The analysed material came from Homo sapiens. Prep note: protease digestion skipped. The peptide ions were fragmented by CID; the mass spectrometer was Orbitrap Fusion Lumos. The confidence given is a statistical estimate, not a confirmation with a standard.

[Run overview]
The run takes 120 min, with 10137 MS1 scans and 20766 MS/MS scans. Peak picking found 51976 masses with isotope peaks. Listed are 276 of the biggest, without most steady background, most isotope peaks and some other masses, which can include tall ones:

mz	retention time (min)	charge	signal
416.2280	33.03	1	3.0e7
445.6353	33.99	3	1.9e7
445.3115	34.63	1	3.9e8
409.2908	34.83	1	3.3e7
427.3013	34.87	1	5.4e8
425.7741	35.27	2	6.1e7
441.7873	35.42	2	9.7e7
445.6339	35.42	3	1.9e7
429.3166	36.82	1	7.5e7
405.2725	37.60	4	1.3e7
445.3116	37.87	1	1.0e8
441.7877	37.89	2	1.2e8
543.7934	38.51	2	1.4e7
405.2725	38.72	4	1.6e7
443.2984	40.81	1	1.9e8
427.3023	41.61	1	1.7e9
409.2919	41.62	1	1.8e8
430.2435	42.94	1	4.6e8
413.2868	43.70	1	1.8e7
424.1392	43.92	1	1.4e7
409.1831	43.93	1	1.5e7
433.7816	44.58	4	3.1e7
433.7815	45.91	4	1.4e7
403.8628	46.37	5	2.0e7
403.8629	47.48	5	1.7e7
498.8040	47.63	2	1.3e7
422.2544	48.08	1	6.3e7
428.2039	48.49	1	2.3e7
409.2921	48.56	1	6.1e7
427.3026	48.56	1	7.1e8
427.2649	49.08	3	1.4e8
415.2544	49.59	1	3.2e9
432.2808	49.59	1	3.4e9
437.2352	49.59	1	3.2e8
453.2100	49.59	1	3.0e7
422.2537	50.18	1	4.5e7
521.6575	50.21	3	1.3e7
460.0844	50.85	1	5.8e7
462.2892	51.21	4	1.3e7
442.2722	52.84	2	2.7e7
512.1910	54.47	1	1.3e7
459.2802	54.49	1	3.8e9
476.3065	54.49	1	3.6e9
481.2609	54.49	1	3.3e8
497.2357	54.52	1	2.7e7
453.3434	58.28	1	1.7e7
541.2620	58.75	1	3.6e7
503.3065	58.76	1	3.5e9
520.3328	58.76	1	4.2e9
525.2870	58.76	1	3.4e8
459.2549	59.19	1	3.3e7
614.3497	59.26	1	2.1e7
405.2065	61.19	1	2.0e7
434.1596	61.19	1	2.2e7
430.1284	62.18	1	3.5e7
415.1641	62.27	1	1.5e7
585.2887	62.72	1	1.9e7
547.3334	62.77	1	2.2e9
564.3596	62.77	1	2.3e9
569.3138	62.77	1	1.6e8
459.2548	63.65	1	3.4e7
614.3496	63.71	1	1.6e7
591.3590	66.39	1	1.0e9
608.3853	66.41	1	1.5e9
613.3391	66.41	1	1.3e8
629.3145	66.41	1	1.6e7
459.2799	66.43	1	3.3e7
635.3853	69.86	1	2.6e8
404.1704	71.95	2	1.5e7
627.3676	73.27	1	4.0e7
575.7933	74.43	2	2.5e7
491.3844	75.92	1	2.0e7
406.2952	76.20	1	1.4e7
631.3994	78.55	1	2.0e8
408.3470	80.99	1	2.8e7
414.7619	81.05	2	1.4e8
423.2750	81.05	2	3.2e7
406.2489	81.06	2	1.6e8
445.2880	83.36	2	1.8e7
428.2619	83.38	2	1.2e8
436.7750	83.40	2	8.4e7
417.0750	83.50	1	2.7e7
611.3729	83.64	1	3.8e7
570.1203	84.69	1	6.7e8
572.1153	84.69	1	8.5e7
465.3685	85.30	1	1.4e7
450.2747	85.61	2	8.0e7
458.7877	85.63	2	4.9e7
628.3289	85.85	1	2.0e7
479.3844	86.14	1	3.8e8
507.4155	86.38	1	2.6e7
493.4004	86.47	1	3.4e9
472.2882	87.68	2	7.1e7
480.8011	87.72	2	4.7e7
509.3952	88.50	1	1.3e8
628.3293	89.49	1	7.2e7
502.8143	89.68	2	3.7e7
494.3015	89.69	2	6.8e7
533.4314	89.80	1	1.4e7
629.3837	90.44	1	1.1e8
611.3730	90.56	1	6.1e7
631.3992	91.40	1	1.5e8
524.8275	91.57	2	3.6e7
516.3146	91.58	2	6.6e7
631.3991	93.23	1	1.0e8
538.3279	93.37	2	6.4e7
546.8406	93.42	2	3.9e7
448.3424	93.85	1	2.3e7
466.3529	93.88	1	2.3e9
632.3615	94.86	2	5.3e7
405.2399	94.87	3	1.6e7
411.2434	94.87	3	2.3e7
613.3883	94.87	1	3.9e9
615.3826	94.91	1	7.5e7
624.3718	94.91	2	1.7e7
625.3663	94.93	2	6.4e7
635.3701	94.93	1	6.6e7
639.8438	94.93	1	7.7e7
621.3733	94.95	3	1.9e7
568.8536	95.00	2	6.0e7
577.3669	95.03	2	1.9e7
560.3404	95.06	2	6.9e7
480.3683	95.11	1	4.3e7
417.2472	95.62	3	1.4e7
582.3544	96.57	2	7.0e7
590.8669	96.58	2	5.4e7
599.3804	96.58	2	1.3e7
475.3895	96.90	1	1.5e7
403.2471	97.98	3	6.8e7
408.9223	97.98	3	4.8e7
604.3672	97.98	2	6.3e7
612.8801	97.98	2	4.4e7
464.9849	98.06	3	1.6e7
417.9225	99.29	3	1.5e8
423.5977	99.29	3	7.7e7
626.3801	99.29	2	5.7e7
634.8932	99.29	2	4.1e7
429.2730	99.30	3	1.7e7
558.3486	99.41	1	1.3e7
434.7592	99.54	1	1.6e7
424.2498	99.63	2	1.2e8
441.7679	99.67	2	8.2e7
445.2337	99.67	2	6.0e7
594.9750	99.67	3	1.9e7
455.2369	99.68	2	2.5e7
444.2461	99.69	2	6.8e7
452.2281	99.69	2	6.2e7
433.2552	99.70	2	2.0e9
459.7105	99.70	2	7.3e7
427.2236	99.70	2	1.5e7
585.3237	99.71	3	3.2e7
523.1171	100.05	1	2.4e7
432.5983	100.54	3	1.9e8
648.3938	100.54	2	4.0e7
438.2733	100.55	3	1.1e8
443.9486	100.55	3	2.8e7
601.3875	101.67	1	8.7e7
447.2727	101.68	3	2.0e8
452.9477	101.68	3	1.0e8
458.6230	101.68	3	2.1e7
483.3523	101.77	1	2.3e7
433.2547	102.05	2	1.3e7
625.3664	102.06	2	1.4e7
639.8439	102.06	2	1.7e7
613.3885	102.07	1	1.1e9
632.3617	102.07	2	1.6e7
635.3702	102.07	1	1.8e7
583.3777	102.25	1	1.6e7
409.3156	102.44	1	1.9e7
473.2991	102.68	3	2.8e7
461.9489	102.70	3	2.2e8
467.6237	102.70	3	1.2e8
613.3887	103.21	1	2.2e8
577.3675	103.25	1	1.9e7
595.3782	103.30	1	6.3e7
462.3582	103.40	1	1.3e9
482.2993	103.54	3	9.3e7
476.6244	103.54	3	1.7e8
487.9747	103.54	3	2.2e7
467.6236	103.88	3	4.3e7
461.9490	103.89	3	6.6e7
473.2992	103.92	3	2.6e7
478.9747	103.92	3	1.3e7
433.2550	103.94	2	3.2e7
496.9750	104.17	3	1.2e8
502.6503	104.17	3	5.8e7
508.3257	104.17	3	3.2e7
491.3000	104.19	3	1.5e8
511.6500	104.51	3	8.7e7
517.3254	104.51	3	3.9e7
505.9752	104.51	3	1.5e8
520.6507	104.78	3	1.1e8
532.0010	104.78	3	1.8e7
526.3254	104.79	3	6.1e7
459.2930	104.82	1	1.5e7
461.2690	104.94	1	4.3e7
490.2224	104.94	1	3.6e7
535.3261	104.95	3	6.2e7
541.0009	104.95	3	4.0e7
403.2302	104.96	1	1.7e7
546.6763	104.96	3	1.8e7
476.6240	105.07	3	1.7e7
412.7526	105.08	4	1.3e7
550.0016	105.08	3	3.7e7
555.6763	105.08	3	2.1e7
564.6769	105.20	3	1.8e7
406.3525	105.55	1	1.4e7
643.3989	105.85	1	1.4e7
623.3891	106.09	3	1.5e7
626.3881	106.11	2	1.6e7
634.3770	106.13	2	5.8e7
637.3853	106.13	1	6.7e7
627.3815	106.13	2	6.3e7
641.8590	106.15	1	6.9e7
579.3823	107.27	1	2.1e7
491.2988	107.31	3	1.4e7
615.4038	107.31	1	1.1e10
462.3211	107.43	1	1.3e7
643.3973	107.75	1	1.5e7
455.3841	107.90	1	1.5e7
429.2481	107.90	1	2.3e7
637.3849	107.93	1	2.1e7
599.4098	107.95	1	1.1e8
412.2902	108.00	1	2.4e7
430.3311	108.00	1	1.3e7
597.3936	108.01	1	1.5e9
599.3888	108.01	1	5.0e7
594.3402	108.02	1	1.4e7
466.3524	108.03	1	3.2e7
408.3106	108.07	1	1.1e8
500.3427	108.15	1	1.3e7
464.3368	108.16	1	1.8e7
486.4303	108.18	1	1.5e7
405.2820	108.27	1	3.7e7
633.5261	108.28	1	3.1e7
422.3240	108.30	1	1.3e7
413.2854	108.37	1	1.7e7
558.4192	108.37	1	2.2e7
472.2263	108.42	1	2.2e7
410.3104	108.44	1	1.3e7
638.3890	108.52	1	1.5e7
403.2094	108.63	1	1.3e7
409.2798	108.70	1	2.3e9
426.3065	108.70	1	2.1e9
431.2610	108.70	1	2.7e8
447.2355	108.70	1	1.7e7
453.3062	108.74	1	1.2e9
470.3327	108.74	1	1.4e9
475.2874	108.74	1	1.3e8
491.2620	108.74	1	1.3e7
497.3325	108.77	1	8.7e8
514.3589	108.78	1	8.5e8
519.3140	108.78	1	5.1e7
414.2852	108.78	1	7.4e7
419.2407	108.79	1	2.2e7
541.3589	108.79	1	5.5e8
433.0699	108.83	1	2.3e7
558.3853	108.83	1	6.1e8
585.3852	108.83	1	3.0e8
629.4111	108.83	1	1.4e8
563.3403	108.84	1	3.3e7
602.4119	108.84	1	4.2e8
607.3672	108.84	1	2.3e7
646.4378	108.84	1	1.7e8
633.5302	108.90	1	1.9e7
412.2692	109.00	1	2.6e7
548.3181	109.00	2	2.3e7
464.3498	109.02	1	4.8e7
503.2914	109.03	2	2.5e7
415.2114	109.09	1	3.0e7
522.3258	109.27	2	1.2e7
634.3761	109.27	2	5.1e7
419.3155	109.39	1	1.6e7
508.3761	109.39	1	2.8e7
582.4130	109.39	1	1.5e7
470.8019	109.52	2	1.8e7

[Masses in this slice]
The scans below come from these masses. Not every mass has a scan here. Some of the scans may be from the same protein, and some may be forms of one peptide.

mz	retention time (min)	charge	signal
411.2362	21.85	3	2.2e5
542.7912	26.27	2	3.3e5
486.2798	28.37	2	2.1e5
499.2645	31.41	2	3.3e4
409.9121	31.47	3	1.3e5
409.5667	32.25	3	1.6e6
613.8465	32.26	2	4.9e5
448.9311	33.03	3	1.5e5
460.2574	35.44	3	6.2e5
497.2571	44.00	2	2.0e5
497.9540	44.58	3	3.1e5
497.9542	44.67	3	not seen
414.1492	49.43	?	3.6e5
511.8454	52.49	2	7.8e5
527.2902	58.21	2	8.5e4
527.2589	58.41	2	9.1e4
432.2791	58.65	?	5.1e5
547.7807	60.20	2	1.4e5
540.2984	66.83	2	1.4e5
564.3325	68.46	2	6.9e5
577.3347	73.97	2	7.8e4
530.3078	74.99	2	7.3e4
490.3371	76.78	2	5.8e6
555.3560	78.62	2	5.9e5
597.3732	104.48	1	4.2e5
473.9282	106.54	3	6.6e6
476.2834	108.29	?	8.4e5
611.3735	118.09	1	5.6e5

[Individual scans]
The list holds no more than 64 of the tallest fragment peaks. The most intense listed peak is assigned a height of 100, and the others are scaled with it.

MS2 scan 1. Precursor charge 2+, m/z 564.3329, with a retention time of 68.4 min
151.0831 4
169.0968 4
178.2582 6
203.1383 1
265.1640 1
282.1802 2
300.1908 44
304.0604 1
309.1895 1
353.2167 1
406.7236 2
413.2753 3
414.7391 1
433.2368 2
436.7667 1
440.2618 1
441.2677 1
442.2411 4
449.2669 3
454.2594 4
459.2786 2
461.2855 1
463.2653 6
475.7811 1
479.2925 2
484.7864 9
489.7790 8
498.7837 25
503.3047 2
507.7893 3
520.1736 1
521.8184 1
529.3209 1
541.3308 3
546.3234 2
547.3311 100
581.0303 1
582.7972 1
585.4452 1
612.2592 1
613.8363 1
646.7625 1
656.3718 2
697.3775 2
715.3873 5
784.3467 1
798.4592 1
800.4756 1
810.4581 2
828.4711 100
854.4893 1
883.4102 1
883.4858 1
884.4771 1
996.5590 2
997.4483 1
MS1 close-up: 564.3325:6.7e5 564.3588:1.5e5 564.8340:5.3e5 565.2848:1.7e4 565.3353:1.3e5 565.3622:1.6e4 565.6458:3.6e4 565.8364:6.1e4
Fragment ions:
| m/z | ion |
|---|---|
| 169.0968 | internal PA |
| 203.1383 | y2 |
| 282.1802 | y3-H2O |
| 300.1908 | y3 |
| 413.2753 | y4 |
| 414.7391 | b8++ |
| 454.2594 | b9-H2O++ |
| 463.2653 | b9++ |
| 489.7790 | b10-H2O++ |
| 498.7837 | b10++ |
| 507.7893 | y10++ |
| 697.3775 | b7-H2O |
| 715.3873 | b7 |
| 800.4756 | a8 |
| 810.4581 | b8-H2O |
| 828.4711 | b8 |
| 996.5590 | b10 |
Peptide: LPRGFGSLPAL
Match probability: 99%
Protein: Ras suppressor protein 1 (RSU1, Q15404)

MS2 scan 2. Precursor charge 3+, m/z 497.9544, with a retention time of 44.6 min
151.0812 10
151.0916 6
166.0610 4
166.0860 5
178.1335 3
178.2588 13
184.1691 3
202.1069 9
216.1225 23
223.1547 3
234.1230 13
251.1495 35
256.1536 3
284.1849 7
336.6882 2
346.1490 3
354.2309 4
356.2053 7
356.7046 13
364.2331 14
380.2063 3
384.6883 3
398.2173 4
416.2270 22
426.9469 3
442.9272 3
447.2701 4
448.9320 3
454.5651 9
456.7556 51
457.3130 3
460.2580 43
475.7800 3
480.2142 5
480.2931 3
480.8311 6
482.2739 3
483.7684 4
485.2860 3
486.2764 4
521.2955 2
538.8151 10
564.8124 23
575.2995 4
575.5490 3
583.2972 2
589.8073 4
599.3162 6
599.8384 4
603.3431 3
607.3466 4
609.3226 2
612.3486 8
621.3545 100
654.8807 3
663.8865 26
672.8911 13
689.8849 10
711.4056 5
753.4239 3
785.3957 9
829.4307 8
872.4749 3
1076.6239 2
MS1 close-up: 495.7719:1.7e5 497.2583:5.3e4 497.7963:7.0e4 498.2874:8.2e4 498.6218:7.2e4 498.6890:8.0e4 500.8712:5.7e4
Fragment ions:
| m/z | ion |
|---|---|
| 166.0860 | y1 |
| 223.1547 | a2 |
| 251.1495 | b2 |
| 354.2309 | b6++ |
| 364.2331 | b3 |
| 384.6883 | y6-NH3++ |
| 447.2701 | b7++ |
| 457.3130 | internal ISKK |
| 460.2580 | y11+++ |
| 475.7800 | b8++ |
| 521.2955 | y8++ |
| 564.8124 | y9++ |
| 599.3162 | y5 |
| 599.8384 | b10++ |
| 612.3486 | y10-H2O++ |
| 621.3545 | y10++ |
| 654.8807 | b11-H2O++ |
| 663.8865 | b11++ |
| 689.8849 | y11++ |
| 785.3957 | y6 |
Peptide: IHISKKWGFTKF
Match probability: 99%
Protein: Ribosomal protein uL16-like (RPL10L, Q96L21) (or a close relative)

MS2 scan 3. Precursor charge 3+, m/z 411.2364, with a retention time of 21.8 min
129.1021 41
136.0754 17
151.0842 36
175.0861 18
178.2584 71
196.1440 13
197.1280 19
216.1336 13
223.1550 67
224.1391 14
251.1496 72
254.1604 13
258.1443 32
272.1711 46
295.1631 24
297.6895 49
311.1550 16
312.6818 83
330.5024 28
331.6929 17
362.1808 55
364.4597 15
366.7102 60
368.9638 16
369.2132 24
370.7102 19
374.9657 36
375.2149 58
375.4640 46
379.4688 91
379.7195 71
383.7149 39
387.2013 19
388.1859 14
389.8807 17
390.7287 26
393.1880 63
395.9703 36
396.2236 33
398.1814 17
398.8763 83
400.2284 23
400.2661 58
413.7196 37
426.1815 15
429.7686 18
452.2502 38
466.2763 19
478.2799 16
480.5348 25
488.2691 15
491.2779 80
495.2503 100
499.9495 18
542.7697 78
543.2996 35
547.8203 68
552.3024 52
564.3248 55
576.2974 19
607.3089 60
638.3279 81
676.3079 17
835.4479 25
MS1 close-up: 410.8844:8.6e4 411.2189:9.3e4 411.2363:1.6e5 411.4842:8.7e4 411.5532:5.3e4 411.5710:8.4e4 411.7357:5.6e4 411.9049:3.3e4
Fragment ions:
| m/z | ion |
|---|---|
| 129.1021 | y1-H2O |
| 223.1550 | a2 |
| 251.1496 | b2 |
| 297.6895 | b5++ |
| 311.1550 | y5-NH3++ |
| 383.7149 | y6++ |
| 390.7287 | b6++ |
| 452.2502 | y4 |
| 466.2763 | b4 |
| 491.2779 | y8++ |
| 543.2996 | b9++ |
| 547.8203 | y9++ |
| 638.3279 | y5 |
Peptide: HISKKWGFTK
Match probability: 99%
Protein: Ribosomal protein uL16-like (RPL10L, Q96L21) (or a close relative)

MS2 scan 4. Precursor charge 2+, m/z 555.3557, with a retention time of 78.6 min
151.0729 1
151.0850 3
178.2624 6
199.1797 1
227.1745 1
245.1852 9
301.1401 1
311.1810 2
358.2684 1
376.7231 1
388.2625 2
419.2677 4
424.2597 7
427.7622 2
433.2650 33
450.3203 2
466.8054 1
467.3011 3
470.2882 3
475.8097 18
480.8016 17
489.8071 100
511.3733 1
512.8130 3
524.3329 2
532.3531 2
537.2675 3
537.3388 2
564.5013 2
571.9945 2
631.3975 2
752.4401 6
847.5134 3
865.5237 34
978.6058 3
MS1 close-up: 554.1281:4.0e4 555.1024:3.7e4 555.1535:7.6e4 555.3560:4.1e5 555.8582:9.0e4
Fragment ions:
| m/z | ion |
|---|---|
| 227.1745 | y2-H2O |
| 245.1852 | y2 |
| 311.1810 | b3 |
| 358.2684 | y3 |
| 376.7231 | b8++ |
| 424.2597 | b9-H2O++ |
| 433.2650 | b9++ |
| 480.8016 | b10-H2O++ |
| 489.8071 | b10++ |
| 752.4401 | b8 |
| 847.5134 | b9-H2O |
| 865.5237 | b9 |
| 978.6058 | b10 |
Peptide: GPRGALSLLLL
Match probability: 90%
Protein: Platelet glycoprotein Ib beta chain (GP1BB, P13224)

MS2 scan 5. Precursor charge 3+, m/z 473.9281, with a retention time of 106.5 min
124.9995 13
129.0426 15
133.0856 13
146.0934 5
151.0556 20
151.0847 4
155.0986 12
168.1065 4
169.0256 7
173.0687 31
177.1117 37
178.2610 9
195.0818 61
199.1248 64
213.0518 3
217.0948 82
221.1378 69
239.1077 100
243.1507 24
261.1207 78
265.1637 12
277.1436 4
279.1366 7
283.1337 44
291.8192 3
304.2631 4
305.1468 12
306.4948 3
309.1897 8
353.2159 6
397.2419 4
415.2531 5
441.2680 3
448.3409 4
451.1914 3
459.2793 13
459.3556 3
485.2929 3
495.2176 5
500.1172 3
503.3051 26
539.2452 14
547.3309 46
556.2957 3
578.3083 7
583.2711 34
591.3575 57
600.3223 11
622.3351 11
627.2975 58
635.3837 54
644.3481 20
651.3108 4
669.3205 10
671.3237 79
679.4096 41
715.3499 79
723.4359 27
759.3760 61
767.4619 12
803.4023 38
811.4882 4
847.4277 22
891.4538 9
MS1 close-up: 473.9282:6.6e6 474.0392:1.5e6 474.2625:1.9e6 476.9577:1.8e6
Fragment ions: no assignments
Peptide: none found

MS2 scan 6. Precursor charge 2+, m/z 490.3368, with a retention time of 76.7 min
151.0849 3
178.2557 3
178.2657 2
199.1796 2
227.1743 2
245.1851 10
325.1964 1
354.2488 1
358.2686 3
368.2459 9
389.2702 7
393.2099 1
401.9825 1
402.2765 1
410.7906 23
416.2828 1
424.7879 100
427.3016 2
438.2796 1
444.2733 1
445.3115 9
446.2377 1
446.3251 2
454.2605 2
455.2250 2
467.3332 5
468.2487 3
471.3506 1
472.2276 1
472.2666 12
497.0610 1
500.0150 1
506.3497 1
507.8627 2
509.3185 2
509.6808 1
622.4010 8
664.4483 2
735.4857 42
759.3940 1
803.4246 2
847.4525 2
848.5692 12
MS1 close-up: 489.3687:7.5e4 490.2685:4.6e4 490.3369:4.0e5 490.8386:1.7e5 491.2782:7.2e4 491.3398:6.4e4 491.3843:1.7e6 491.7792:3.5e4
Fragment ions:
| m/z | ion |
|---|---|
| 151.0849 | b2-H2O |
| 227.1743 | y2-H2O |
| 245.1851 | y2 |
| 325.1964 | b3 |
| 358.2686 | y3 |
| 368.2459 | b7++ |
| 424.7879 | b8++ |
| 438.2796 | internal PRAL |
| 471.3506 | y4 |
| 509.3185 | b5 |
| 622.4010 | b6 |
| 664.4483 | internal PRALLL |
| 735.4857 | b7 |
| 848.5692 | b8 |
Peptide: APRALLLLL
Match probability: 85%

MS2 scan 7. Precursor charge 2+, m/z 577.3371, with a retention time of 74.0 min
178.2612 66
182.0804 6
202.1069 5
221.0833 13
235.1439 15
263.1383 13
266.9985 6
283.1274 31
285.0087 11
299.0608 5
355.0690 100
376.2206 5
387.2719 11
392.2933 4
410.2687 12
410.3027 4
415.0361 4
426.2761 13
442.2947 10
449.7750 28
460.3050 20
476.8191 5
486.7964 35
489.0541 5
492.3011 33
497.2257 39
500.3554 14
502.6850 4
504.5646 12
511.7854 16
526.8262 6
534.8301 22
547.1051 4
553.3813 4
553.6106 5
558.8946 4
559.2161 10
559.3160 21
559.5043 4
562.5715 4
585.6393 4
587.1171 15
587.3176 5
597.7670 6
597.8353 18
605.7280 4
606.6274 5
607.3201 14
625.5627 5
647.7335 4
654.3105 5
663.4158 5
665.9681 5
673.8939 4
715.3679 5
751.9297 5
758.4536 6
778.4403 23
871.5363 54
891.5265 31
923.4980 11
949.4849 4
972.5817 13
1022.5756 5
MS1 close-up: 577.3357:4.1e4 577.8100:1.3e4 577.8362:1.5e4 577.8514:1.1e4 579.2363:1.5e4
Fragment ions:
| m/z | ion |
|---|---|
| 235.1439 | a2 |
| 263.1383 | b2 |
| 376.2206 | b3 |
| 387.2719 | y3 |
| 500.3554 | y4 |
| 511.7854 | b8++ |
| 654.3105 | b5 |
| 663.4158 | y5 |
| 778.4403 | y6 |
| 891.5265 | y7 |
| 923.4980 | b7 |
| 1022.5756 | b8 |
Peptide: VYLDYIRVI
Match probability: 99%
Protein: Nuclear pore complex protein Nup98-Nup96 (NUP98, P52948)

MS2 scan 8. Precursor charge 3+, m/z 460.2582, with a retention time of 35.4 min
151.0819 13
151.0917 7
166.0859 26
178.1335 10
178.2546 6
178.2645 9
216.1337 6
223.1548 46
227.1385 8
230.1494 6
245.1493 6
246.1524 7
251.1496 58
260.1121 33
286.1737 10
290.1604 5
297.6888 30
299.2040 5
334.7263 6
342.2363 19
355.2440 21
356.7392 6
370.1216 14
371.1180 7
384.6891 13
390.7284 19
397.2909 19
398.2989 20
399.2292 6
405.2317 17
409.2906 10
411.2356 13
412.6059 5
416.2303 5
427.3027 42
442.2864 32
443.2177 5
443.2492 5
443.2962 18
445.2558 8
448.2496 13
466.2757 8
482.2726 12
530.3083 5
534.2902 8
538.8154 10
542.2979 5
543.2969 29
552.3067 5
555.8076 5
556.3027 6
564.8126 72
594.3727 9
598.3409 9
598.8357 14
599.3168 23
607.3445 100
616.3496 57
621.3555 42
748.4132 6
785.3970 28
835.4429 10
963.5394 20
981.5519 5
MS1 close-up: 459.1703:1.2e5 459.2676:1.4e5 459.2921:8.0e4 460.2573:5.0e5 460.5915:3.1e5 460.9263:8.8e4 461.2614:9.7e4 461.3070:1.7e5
Against scan 2, this peptide measures about 113.09 Da lighter. The peaks in common include scan 2's y1, y5, y6, y9++ and y10++. Moved by the same mass, divided by the ion's charge: that scan's b3 to 251.1496 (b2 here), b6++ to 297.6888 (b5++ here), b7++ to 390.7284 (b6++ here), b10++ to 543.2969 (b9++ here), b11++ to 607.3445 (b10++ here).
Fragment ions:
| m/z | ion |
|---|---|
| 166.0859 | y1 |
| 216.1337 | internal SK |
| 223.1548 | a2 |
| 230.1494 | internal TK |
| 251.1496 | b2 |
| 297.6888 | b5++ |
| 384.6891 | y6-NH3++ |
| 390.7284 | b6++ |
| 466.2757 | b4 |
| 530.3083 | internal SKKW |
| 534.2902 | b9-H2O++ |
| 542.2979 | y4 |
| 543.2969 | b9++ |
| 555.8076 | y9-H2O++ |
| 556.3027 | y9-NH3++ |
| 564.8126 | y9++ |
| 594.3727 | b5 |
| 598.3409 | b10-H2O++ |
| 598.8357 | b10-NH3++ |
| 599.3168 | y5 |
| 607.3445 | b10++ |
| 621.3555 | y10++ |
| 785.3970 | y6 |
Peptide: HISKKWGFTKF
Match probability: 99%
Protein: Ribosomal protein uL16-like (RPL10L, Q96L21) (or a close relative)

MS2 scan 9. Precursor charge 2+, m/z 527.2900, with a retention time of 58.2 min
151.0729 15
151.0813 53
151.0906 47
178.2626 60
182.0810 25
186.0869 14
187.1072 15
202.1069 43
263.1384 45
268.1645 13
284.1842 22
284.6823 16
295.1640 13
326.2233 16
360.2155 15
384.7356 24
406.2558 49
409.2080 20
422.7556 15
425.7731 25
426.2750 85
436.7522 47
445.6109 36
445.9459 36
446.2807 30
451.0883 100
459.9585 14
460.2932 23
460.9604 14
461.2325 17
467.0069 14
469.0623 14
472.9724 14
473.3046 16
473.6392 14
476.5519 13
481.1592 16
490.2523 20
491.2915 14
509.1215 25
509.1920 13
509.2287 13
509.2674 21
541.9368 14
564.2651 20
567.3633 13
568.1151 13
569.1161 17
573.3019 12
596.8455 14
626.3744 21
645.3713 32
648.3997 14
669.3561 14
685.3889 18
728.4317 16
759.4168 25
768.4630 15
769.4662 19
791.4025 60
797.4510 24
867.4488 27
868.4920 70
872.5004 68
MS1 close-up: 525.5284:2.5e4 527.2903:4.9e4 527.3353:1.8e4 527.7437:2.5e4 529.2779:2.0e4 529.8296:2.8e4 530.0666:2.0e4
Fragment ions:
| m/z | ion |
|---|---|
| 182.0810 | y1 |
| 186.0869 | b2 |
| 295.1640 | y2 |
| 409.2080 | y3 |
| 436.7522 | b8++ |
| 460.2932 | internal AKIF |
| 645.3713 | b6 |
| 669.3561 | y5 |
| 759.4168 | b7 |
| 797.4510 | y6 |
| 868.4920 | y7 |
| 872.5004 | b8 |
Peptide: NAAKIFNLY
Match probability: 99%
Protein: Dihydropyrimidinase-related protein 3 (DPYSL3, Q14195) (or a close relative)

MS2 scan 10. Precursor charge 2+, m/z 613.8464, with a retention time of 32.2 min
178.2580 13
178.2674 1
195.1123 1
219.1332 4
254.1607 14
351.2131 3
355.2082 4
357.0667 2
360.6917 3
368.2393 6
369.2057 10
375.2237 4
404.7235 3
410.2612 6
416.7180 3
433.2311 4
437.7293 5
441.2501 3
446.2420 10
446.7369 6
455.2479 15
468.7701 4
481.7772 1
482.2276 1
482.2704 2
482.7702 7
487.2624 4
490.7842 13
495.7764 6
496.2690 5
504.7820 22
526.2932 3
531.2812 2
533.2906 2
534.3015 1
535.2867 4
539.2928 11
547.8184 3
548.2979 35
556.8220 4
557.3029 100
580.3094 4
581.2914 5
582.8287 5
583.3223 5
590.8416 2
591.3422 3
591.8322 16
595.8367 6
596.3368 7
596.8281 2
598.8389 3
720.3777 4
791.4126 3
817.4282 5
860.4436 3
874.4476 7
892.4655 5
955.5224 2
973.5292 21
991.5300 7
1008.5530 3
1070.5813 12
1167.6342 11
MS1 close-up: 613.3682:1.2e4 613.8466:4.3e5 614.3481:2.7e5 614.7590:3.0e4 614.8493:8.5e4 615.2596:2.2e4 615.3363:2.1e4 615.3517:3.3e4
Fragment ions:
| m/z | ion |
|---|---|
| 219.1332 | y2 |
| 254.1607 | b2 |
| 351.2131 | internal PRP |
| 355.2082 | internal RPT |
| 360.6917 | b6-NH3++ |
| 369.2057 | b6++ |
| 404.7235 | b7++ |
| 410.2612 | b3 |
| 446.2420 | b8-H2O++ |
| 446.7369 | b8-NH3++ |
| 455.2479 | b8++ |
| 495.7764 | b9-H2O++ |
| 496.2690 | b9-NH3++ |
| 504.7820 | b9++ |
| 539.2928 | b10-H2O++ |
| 548.2979 | b10++ |
| 720.3777 | y7 |
| 791.4126 | b7-NH3 |
| 817.4282 | y8 |
| 892.4655 | b8-NH3 |
| 955.5224 | y9-H2O |
| 973.5292 | y9 |
| 991.5300 | b9-NH3 |
| 1008.5530 | b9 |
| 1070.5813 | y10 |
Peptide: RPRPTEATVSL
Match probability: 99%
Protein: Rho GTPase-activating protein 45 (ARHGAP45, Q92619)

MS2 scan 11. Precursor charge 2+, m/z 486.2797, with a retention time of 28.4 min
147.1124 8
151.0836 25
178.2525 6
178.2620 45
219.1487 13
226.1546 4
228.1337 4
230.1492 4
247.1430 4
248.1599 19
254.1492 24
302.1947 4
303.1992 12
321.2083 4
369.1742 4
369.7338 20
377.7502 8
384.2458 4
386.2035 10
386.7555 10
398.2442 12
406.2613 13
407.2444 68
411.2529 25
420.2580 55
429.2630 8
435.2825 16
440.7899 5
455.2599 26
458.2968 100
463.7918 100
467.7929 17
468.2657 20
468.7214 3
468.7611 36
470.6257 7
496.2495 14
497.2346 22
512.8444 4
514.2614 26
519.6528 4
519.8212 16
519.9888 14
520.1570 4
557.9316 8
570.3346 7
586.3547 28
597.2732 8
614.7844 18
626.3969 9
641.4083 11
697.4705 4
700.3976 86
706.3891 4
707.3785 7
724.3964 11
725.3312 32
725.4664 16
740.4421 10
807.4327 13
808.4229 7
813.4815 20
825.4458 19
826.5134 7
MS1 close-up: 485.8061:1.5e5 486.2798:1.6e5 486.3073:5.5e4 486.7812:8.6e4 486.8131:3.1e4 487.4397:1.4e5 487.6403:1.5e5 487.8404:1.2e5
Fragment ions:
| m/z | ion |
|---|---|
| 147.1124 | y1 |
| 228.1337 | internal LN |
| 230.1492 | y2-H2O |
| 248.1599 | y2 |
| 254.1492 | b3-H2O |
| 369.1742 | b4-NH3 |
| 386.2035 | b4 |
| 407.2444 | y7++ |
| 458.2968 | y4 |
| 496.2495 | b5-H2O |
| 497.2346 | b5-NH3 |
| 514.2614 | b5 |
| 586.3547 | y5 |
| 700.3976 | y6 |
| 706.3891 | b7-H2O |
| 724.3964 | b7 |
| 807.4327 | b8-H2O |
| 808.4229 | b8-NH3 |
| 813.4815 | y7 |
| 825.4458 | b8 |
Peptide: GTLNQPLTK
Match probability: 99%
Protein: Activating signal cointegrator 1 (TRIP4, Q15650)

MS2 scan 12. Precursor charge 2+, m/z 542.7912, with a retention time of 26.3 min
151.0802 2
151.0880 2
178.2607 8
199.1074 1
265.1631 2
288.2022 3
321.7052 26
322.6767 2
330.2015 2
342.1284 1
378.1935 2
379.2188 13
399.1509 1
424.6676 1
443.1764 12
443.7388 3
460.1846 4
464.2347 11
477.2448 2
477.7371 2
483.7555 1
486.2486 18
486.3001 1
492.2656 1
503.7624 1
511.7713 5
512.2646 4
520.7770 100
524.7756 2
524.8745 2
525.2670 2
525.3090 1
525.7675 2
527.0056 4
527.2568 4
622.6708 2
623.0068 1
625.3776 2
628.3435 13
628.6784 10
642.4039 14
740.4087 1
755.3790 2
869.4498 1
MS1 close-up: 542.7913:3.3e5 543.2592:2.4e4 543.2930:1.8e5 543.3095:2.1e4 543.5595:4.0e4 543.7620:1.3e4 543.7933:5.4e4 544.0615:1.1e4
Fragment ions:
| m/z | ion |
|---|---|
| 199.1074 | b2 |
| 321.7052 | y5++ |
| 330.2015 | y3 |
| 342.1284 | internal PED |
| 378.1935 | b6++ |
| 379.2188 | y6++ |
| 443.1764 | b4 |
| 443.7388 | y7++ |
| 477.2448 | b8++ |
| 483.7555 | y8-NH3++ |
| 486.3001 | y4 |
| 492.2656 | y8++ |
| 625.3776 | y5-NH3 |
| 642.4039 | y5 |
| 740.4087 | y6-NH3 |
| 755.3790 | b6 |
| 869.4498 | y7-NH3 |
Peptide: TPEDRRPTL
Match probability: 99%
Protein: Tensin-1 (TNS1, Q9HBL0)

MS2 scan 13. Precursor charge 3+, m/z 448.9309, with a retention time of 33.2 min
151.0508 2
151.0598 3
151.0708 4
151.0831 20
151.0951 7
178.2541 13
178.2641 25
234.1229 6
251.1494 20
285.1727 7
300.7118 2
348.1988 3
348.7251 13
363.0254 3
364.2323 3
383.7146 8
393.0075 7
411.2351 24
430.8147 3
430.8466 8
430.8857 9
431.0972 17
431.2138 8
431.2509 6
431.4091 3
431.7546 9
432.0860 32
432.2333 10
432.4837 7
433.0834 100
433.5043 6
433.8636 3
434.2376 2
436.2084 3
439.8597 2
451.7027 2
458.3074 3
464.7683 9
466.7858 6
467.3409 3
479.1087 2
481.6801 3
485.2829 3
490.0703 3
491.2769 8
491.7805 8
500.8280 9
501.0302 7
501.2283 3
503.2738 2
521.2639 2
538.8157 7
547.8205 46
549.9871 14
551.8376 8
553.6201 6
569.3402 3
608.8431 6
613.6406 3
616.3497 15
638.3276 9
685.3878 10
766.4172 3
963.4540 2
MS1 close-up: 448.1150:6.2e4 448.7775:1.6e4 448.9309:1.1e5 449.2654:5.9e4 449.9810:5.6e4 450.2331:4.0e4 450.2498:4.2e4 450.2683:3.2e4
Relative to scan 3, the neutral mass is about 113.08 Da heavier. Shared peaks include scan 3's y5, y6++, y8++ and y9++. Shifted by that mass: scan 3's b2 to 364.2323 (b3 here).
Fragment ions:
| m/z | ion |
|---|---|
| 251.1494 | b2 |
| 364.2323 | b3 |
| 383.7146 | y6++ |
| 411.2351 | y10+++ |
| 434.2376 | y4-H2O |
| 491.2769 | y8++ |
| 491.7805 | y8++ isotope |
| 538.8157 | y9-H2O++ |
| 547.8205 | y9++ |
| 616.3497 | y10++ |
| 638.3276 | y5 |
| 766.4172 | y6 |
Peptide: IHISKKWGFTK
Match probability: 99%
Protein: Ribosomal protein uL16-like (RPL10L, Q96L21) (or a close relative)

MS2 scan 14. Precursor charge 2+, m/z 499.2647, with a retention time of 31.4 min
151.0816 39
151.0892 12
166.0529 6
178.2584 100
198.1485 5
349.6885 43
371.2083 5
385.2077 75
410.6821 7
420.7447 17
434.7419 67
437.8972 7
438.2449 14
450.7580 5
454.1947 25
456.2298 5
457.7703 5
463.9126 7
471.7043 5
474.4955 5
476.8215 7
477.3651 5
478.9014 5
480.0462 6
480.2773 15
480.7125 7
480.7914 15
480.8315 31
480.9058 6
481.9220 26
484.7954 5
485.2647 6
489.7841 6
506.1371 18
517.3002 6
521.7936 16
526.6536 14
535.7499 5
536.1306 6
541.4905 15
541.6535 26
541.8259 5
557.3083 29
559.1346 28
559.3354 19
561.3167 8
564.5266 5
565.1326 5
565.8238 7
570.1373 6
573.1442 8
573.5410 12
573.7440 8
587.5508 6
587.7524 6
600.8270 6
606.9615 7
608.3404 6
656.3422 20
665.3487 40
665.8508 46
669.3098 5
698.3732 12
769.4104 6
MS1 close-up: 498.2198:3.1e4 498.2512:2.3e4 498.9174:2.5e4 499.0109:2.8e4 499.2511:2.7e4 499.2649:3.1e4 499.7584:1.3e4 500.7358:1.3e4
Fragment ions: no assignments
Peptide: unassigned

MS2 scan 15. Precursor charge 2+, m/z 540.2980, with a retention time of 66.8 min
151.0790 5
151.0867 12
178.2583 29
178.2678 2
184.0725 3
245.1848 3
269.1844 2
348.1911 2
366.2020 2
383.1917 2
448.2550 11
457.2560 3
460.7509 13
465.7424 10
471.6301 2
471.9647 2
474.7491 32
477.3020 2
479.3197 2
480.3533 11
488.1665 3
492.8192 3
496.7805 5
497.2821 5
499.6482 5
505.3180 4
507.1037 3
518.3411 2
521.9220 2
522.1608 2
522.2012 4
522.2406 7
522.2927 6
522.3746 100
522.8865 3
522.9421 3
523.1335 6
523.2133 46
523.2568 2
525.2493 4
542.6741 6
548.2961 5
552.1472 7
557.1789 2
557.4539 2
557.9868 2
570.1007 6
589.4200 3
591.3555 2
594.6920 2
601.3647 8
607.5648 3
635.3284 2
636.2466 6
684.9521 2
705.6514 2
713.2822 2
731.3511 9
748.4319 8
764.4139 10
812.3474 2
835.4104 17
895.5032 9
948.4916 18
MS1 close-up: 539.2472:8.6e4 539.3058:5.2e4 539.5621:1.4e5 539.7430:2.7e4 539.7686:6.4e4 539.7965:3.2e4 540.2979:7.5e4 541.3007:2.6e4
Fragment ions:
| m/z | ion |
|---|---|
| 245.1848 | y2 |
| 448.2550 | y7++ |
| 465.7424 | b8-H2O++ |
| 474.7491 | b8++ |
| 496.7805 | y8++ |
| 497.2821 | y8++ isotope |
| 548.2961 | internal PFFR |
| 601.3647 | y5 |
| 635.3284 | b5 |
| 748.4319 | y6 |
| 835.4104 | b7 |
| 895.5032 | y7 |
| 948.4916 | b8 |
Peptide: SPFFREALL
Match probability: 99%
Protein: Zinc finger and BTB domain-containing protein 4 (ZBTB4, Q9P1Z0)

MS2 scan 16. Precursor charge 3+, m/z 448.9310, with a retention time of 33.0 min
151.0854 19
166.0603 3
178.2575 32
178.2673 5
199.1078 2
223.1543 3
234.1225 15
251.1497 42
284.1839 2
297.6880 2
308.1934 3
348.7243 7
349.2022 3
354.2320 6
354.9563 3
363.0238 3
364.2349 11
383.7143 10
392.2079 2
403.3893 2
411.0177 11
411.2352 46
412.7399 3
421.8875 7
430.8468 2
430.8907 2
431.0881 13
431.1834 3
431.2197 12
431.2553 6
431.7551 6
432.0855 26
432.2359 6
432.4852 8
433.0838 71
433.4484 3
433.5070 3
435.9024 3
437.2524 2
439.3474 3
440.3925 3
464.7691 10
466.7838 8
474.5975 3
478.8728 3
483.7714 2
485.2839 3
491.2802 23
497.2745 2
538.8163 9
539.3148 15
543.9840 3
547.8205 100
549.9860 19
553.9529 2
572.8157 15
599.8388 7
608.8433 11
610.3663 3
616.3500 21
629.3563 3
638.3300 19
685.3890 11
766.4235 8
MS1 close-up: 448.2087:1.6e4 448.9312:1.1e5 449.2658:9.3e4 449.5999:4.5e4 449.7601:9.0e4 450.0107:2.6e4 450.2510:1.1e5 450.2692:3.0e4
The same precursor as scan 13 and at about the same time. The peaks in common include that scan's b3, y5, y6, y6++, y8++, y9++, y10++ and y10+++.
Fragment ions:
| m/z | ion |
|---|---|
| 223.1543 | a2 |
| 251.1497 | b2 |
| 354.2320 | b6++ |
| 364.2349 | b3 |
| 383.7143 | y6++ |
| 411.2352 | y10+++ |
| 491.2802 | y8++ |
| 538.8163 | y9-H2O++ |
| 547.8205 | y9++ |
| 599.8388 | b10++ |
| 616.3500 | y10++ |
| 638.3300 | y5 |
| 766.4235 | y6 |
Peptide: IHISKKWGFTK
Match probability: 99%
Protein: Ribosomal protein uL16-like (RPL10L, Q96L21) (or a close relative)

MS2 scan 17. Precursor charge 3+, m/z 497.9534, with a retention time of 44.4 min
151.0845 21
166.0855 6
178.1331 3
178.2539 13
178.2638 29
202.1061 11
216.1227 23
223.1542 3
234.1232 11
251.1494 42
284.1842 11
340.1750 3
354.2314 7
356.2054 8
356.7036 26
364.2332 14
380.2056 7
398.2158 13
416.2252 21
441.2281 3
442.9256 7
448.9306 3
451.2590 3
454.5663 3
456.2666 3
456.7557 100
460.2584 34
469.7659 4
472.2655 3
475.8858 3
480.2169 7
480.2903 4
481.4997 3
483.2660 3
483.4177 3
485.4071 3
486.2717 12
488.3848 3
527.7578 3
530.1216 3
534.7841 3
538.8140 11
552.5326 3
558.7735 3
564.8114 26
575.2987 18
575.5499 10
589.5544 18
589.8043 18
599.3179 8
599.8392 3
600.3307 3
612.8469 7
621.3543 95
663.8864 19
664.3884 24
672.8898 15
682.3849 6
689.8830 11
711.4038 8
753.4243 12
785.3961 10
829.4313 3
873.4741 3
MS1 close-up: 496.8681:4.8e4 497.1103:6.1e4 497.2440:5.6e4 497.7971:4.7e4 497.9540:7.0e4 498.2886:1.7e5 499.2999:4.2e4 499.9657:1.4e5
The same precursor as scan 2 and at about the same time. The peaks in common include scan 2's b11++, y1, y5, y6, y9++, y10++, y11++ and y11+++.
Fragment ions:
| m/z | ion |
|---|---|
| 166.0855 | y1 |
| 223.1542 | a2 |
| 251.1494 | b2 |
| 354.2314 | b6++ |
| 364.2332 | b3 |
| 460.2584 | y11+++ |
| 564.8114 | y9++ |
| 599.3179 | y5 |
| 599.8392 | b10++ |
| 612.8469 | y10-NH3++ |
| 621.3543 | y10++ |
| 663.8864 | b11++ |
| 664.3884 | b11++ isotope |
| 689.8830 | y11++ |
| 785.3961 | y6 |
Peptide: IHISKKWGFTKF
Match probability: 99%
Protein: Ribosomal protein uL16-like (RPL10L, Q96L21) (or a close relative)

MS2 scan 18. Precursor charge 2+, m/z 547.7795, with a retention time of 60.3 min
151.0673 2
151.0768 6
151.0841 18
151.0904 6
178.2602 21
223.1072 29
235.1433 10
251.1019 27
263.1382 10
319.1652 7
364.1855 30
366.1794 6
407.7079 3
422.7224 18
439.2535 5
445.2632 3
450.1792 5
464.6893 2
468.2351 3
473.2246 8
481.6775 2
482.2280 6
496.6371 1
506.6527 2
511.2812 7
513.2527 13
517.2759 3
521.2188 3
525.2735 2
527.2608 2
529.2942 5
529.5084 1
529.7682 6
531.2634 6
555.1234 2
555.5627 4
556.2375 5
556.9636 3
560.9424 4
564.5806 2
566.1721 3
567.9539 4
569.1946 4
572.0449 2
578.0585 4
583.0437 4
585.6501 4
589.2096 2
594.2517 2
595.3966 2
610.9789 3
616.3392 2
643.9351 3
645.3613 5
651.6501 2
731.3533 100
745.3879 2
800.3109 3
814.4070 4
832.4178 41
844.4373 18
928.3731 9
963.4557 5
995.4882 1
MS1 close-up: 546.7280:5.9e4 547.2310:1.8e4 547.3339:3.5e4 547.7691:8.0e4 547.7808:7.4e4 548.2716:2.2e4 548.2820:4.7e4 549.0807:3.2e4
Fragment ions:
| m/z | ion |
|---|---|
| 235.1433 | a2 |
| 263.1382 | b2 |
| 366.1794 | internal EVH |
| 407.7079 | y7-H2O++ |
| 473.2246 | b8-H2O++ |
| 482.2280 | b8++ |
| 517.2759 | y4 |
| 616.3392 | y5 |
| 745.3879 | y6 |
| 814.4070 | y7-H2O |
| 832.4178 | y7 |
| 963.4557 | b8 |
| 995.4882 | y8 |
Peptide: VYSEVHFTL
Match probability: 99%
Protein: Synaptopodin (SYNPO, Q8N3V7)
Likely co-fragmented peptide: SYLPLAHM[Oxidation]F, 2+, precursor 547.77. Ions: b2 251.1019, b3 364.1855, y3 450.1792, y4 521.2188, b6 645.3613, y6 731.3533, y7 844.4373

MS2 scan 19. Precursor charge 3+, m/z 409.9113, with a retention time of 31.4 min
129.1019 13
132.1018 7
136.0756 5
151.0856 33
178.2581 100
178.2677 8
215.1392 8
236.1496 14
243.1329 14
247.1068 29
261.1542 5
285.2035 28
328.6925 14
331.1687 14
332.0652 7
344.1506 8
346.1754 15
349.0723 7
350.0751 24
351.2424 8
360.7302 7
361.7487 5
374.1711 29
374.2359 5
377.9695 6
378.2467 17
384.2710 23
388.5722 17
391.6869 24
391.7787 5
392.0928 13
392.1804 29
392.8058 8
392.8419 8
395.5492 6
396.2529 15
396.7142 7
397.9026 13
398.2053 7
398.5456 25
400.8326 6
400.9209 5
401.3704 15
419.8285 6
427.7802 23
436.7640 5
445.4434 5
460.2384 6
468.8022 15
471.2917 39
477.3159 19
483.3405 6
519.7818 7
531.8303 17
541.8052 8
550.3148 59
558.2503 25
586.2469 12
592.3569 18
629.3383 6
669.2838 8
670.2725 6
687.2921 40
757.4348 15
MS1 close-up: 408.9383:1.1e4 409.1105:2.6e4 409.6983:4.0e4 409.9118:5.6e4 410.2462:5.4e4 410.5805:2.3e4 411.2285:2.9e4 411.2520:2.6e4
Fragment ions:
| m/z | ion |
|---|---|
| 129.1019 | y1-H2O |
| 136.0756 | imm Y |
| 236.1496 | y4++ |
| 247.1068 | a2 |
| 261.1542 | y2 |
| 346.1754 | a3 |
| 374.1711 | b3 |
| 374.2359 | y3 |
| 378.2467 | y6++ |
| 384.2710 | internal VRK |
| 427.7802 | y7++ |
| 468.8022 | y8-NH3++ |
| 471.2917 | y4 |
| 477.3159 | y8++ |
| 483.3405 | internal VVRK |
| 629.3383 | b5 |
| 757.4348 | b6 |
Peptide: [Gln->pyro-Glu]-QYVVRKPLNK
Match probability: 99%
Protein: Small ribosomal subunit protein eS6 (RPS6, P62753)

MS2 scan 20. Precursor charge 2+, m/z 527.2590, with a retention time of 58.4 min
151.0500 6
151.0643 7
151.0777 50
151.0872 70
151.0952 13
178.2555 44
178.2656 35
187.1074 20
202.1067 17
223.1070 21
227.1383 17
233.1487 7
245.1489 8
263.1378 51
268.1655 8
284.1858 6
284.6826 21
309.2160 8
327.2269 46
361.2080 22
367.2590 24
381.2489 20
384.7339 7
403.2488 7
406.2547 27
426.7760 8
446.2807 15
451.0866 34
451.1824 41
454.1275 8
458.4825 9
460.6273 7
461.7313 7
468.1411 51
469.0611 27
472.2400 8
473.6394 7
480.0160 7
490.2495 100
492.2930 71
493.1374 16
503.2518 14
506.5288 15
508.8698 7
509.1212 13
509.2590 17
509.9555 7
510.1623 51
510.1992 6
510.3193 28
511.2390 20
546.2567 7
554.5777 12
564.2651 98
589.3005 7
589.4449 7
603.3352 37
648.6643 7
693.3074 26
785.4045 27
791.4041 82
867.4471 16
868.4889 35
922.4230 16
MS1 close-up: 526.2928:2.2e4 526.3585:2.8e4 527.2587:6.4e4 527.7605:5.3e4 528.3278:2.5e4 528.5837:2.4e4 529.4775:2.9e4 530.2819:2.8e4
Fragment ions:
| m/z | ion |
|---|---|
| 223.1070 | a2 |
| 233.1487 | y2 |
| 361.2080 | y3 |
| 451.1824 | b4 |
| 472.2400 | y4-H2O |
| 490.2495 | y4 |
| 546.2567 | b5-H2O |
| 564.2651 | b5 |
| 603.3352 | y5 |
| 693.3074 | b6 |
| 785.4045 | y7-H2O |
| 922.4230 | b8 |
Peptide: SYAEIEQTI
Match probability: 99%
Protein: Ankyrin-2 (ANK2, Q01484)

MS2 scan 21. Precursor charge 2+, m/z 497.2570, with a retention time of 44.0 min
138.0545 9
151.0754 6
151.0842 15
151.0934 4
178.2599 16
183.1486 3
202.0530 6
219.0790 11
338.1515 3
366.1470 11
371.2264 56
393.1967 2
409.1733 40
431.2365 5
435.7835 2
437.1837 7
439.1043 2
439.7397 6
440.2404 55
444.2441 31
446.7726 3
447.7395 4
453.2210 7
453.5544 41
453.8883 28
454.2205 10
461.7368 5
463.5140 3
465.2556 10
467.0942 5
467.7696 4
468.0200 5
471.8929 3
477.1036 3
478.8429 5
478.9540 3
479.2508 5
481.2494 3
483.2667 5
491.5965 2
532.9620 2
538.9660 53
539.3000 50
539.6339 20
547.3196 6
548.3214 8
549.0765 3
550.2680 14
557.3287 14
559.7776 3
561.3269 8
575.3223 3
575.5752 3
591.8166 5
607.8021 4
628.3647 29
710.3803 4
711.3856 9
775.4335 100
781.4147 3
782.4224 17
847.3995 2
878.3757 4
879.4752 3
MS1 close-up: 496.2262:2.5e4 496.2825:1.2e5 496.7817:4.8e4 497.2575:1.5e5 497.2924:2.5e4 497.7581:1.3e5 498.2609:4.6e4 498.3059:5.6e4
Fragment ions:
| m/z | ion |
|---|---|
| 219.0790 | b2 |
| 338.1515 | a3 |
| 366.1470 | b3 |
| 437.1837 | b4 |
| 444.2441 | y4 |
| 453.2210 | y8-NH3++ |
| 461.7368 | y8++ |
| 465.2556 | parent-CH4SO++ |
| 550.2680 | b5 |
| 557.3287 | y5 |
| 628.3647 | y6 |
| 775.4335 | y7 |
| 847.3995 | b8 |
Peptide: AM[Oxidation]FALPAEK
Match probability: 99%
Protein: Disheveled-associated activator of morphogenesis 1 (DAAM1, Q9Y4D1)

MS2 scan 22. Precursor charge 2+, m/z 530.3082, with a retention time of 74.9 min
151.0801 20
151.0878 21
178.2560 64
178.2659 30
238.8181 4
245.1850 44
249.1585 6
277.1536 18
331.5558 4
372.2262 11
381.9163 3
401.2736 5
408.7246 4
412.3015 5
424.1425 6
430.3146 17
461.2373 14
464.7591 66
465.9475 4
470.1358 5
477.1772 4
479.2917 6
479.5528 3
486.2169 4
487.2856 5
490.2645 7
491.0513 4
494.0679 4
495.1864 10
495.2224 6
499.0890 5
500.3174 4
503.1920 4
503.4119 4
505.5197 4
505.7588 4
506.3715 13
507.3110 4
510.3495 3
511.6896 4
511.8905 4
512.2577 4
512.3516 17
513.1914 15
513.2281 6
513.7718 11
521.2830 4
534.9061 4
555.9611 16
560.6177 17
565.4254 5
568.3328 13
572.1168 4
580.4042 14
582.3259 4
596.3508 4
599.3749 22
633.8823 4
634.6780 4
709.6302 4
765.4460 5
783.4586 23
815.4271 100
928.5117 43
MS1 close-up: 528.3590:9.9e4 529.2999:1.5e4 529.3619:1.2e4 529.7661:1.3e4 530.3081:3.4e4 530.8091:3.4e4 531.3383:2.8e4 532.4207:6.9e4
Fragment ions:
| m/z | ion |
|---|---|
| 245.1850 | y2 |
| 249.1585 | a2 |
| 277.1536 | b2 |
| 401.2736 | y4 |
| 461.2373 | b4 |
| 599.3749 | y6 |
| 765.4460 | y8-H2O |
| 783.4586 | y8 |
| 815.4271 | b8 |
| 928.5117 | b9 |
Peptide: IYPSPTGVLI
Match probability: 99%
Protein: Pre-mRNA-processing-splicing factor 8 (PRPF8, Q6P2Q9)

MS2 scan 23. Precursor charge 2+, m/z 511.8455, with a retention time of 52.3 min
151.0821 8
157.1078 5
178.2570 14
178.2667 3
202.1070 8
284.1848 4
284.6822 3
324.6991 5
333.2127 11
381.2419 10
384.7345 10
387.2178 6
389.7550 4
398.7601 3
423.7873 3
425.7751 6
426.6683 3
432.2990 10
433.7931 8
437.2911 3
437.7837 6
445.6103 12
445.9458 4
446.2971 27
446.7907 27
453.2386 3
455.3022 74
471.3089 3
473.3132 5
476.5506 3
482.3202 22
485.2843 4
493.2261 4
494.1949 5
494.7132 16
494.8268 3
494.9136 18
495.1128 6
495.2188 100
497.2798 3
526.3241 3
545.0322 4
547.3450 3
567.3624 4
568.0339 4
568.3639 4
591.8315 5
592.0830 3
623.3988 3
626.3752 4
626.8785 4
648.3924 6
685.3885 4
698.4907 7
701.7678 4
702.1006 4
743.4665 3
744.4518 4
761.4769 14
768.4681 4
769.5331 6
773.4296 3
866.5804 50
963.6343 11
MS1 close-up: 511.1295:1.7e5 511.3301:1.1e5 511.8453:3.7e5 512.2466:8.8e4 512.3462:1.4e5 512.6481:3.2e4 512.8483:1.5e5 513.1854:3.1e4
Fragment ions:
| m/z | ion |
|---|---|
| 324.6991 | b6-NH3++ |
| 333.2127 | b6++ |
| 381.2419 | b7-NH3++ |
| 389.7550 | b7++ |
| 433.7931 | y8++ |
| 437.2911 | b8-H2O++ |
| 437.7837 | b8-NH3++ |
| 446.2971 | b8++ |
| 648.3924 | b6-NH3 |
| 698.4907 | y6 |
| 761.4769 | b7-NH3 |
| 769.5331 | y7 |
| 866.5804 | y8 |
Peptide: RPAALRLLL
Match probability: 99%
Protein: Receptor activity-modifying protein 2 (RAMP2, O60895)

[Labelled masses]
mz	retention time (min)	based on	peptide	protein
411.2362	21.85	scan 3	HISKKWGFTK	RPL10L (or a close relative)
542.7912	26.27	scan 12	TPEDRRPTL	TNS1
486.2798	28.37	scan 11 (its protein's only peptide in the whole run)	GTLNQPLTK	TRIP4 (rests on one peptide)
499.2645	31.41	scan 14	unassigned	-
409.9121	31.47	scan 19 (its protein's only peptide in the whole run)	[Gln->pyro-Glu]-QYVVRKPLNK	RPS6 (rests on one peptide)
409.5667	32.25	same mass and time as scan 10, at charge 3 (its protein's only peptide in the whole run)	RPRPTEATVSL	ARHGAP45 (rests on one peptide)
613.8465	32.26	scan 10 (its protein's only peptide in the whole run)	RPRPTEATVSL	ARHGAP45 (rests on one peptide)
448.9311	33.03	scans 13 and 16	IHISKKWGFTK	RPL10L (or a close relative)
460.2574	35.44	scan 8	HISKKWGFTKF	RPL10L (or a close relative)
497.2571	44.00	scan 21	AM[Oxidation]FALPAEK	DAAM1
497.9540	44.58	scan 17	IHISKKWGFTKF	RPL10L (or a close relative)
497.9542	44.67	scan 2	IHISKKWGFTKF	RPL10L (or a close relative)
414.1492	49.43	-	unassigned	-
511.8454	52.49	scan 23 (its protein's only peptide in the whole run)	RPAALRLLL	RAMP2 (rests on one peptide)
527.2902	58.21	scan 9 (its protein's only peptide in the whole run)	NAAKIFNLY	DPYSL3 (or a close relative) (rests on one peptide)
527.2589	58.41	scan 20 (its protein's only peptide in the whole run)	SYAEIEQTI	ANK2 (rests on one peptide)
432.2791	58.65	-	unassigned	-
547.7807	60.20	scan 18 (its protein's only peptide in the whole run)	VYSEVHFTL	SYNPO (rests on one peptide)
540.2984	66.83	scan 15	SPFFREALL	ZBTB4
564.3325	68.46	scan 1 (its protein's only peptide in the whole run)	LPRGFGSLPAL	RSU1 (rests on one peptide)
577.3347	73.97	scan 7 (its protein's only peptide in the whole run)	VYLDYIRVI	NUP98 (rests on one peptide)
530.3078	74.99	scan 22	IYPSPTGVLI	PRPF8
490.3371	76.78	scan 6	APRALLLLL	-
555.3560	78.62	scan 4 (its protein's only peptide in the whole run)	GPRGALSLLLL	GP1BB (rests on one peptide)
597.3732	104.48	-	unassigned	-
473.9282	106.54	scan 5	unassigned	-
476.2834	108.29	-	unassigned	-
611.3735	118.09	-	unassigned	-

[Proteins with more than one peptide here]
- Scans 2, 3, 8, 13, 16 and 17: 4 peptides of Ribosomal protein uL16-like (RPL10L, Q96L21). These scans cover residues 165-176 of its 214 residues. Each could also come from a close relative.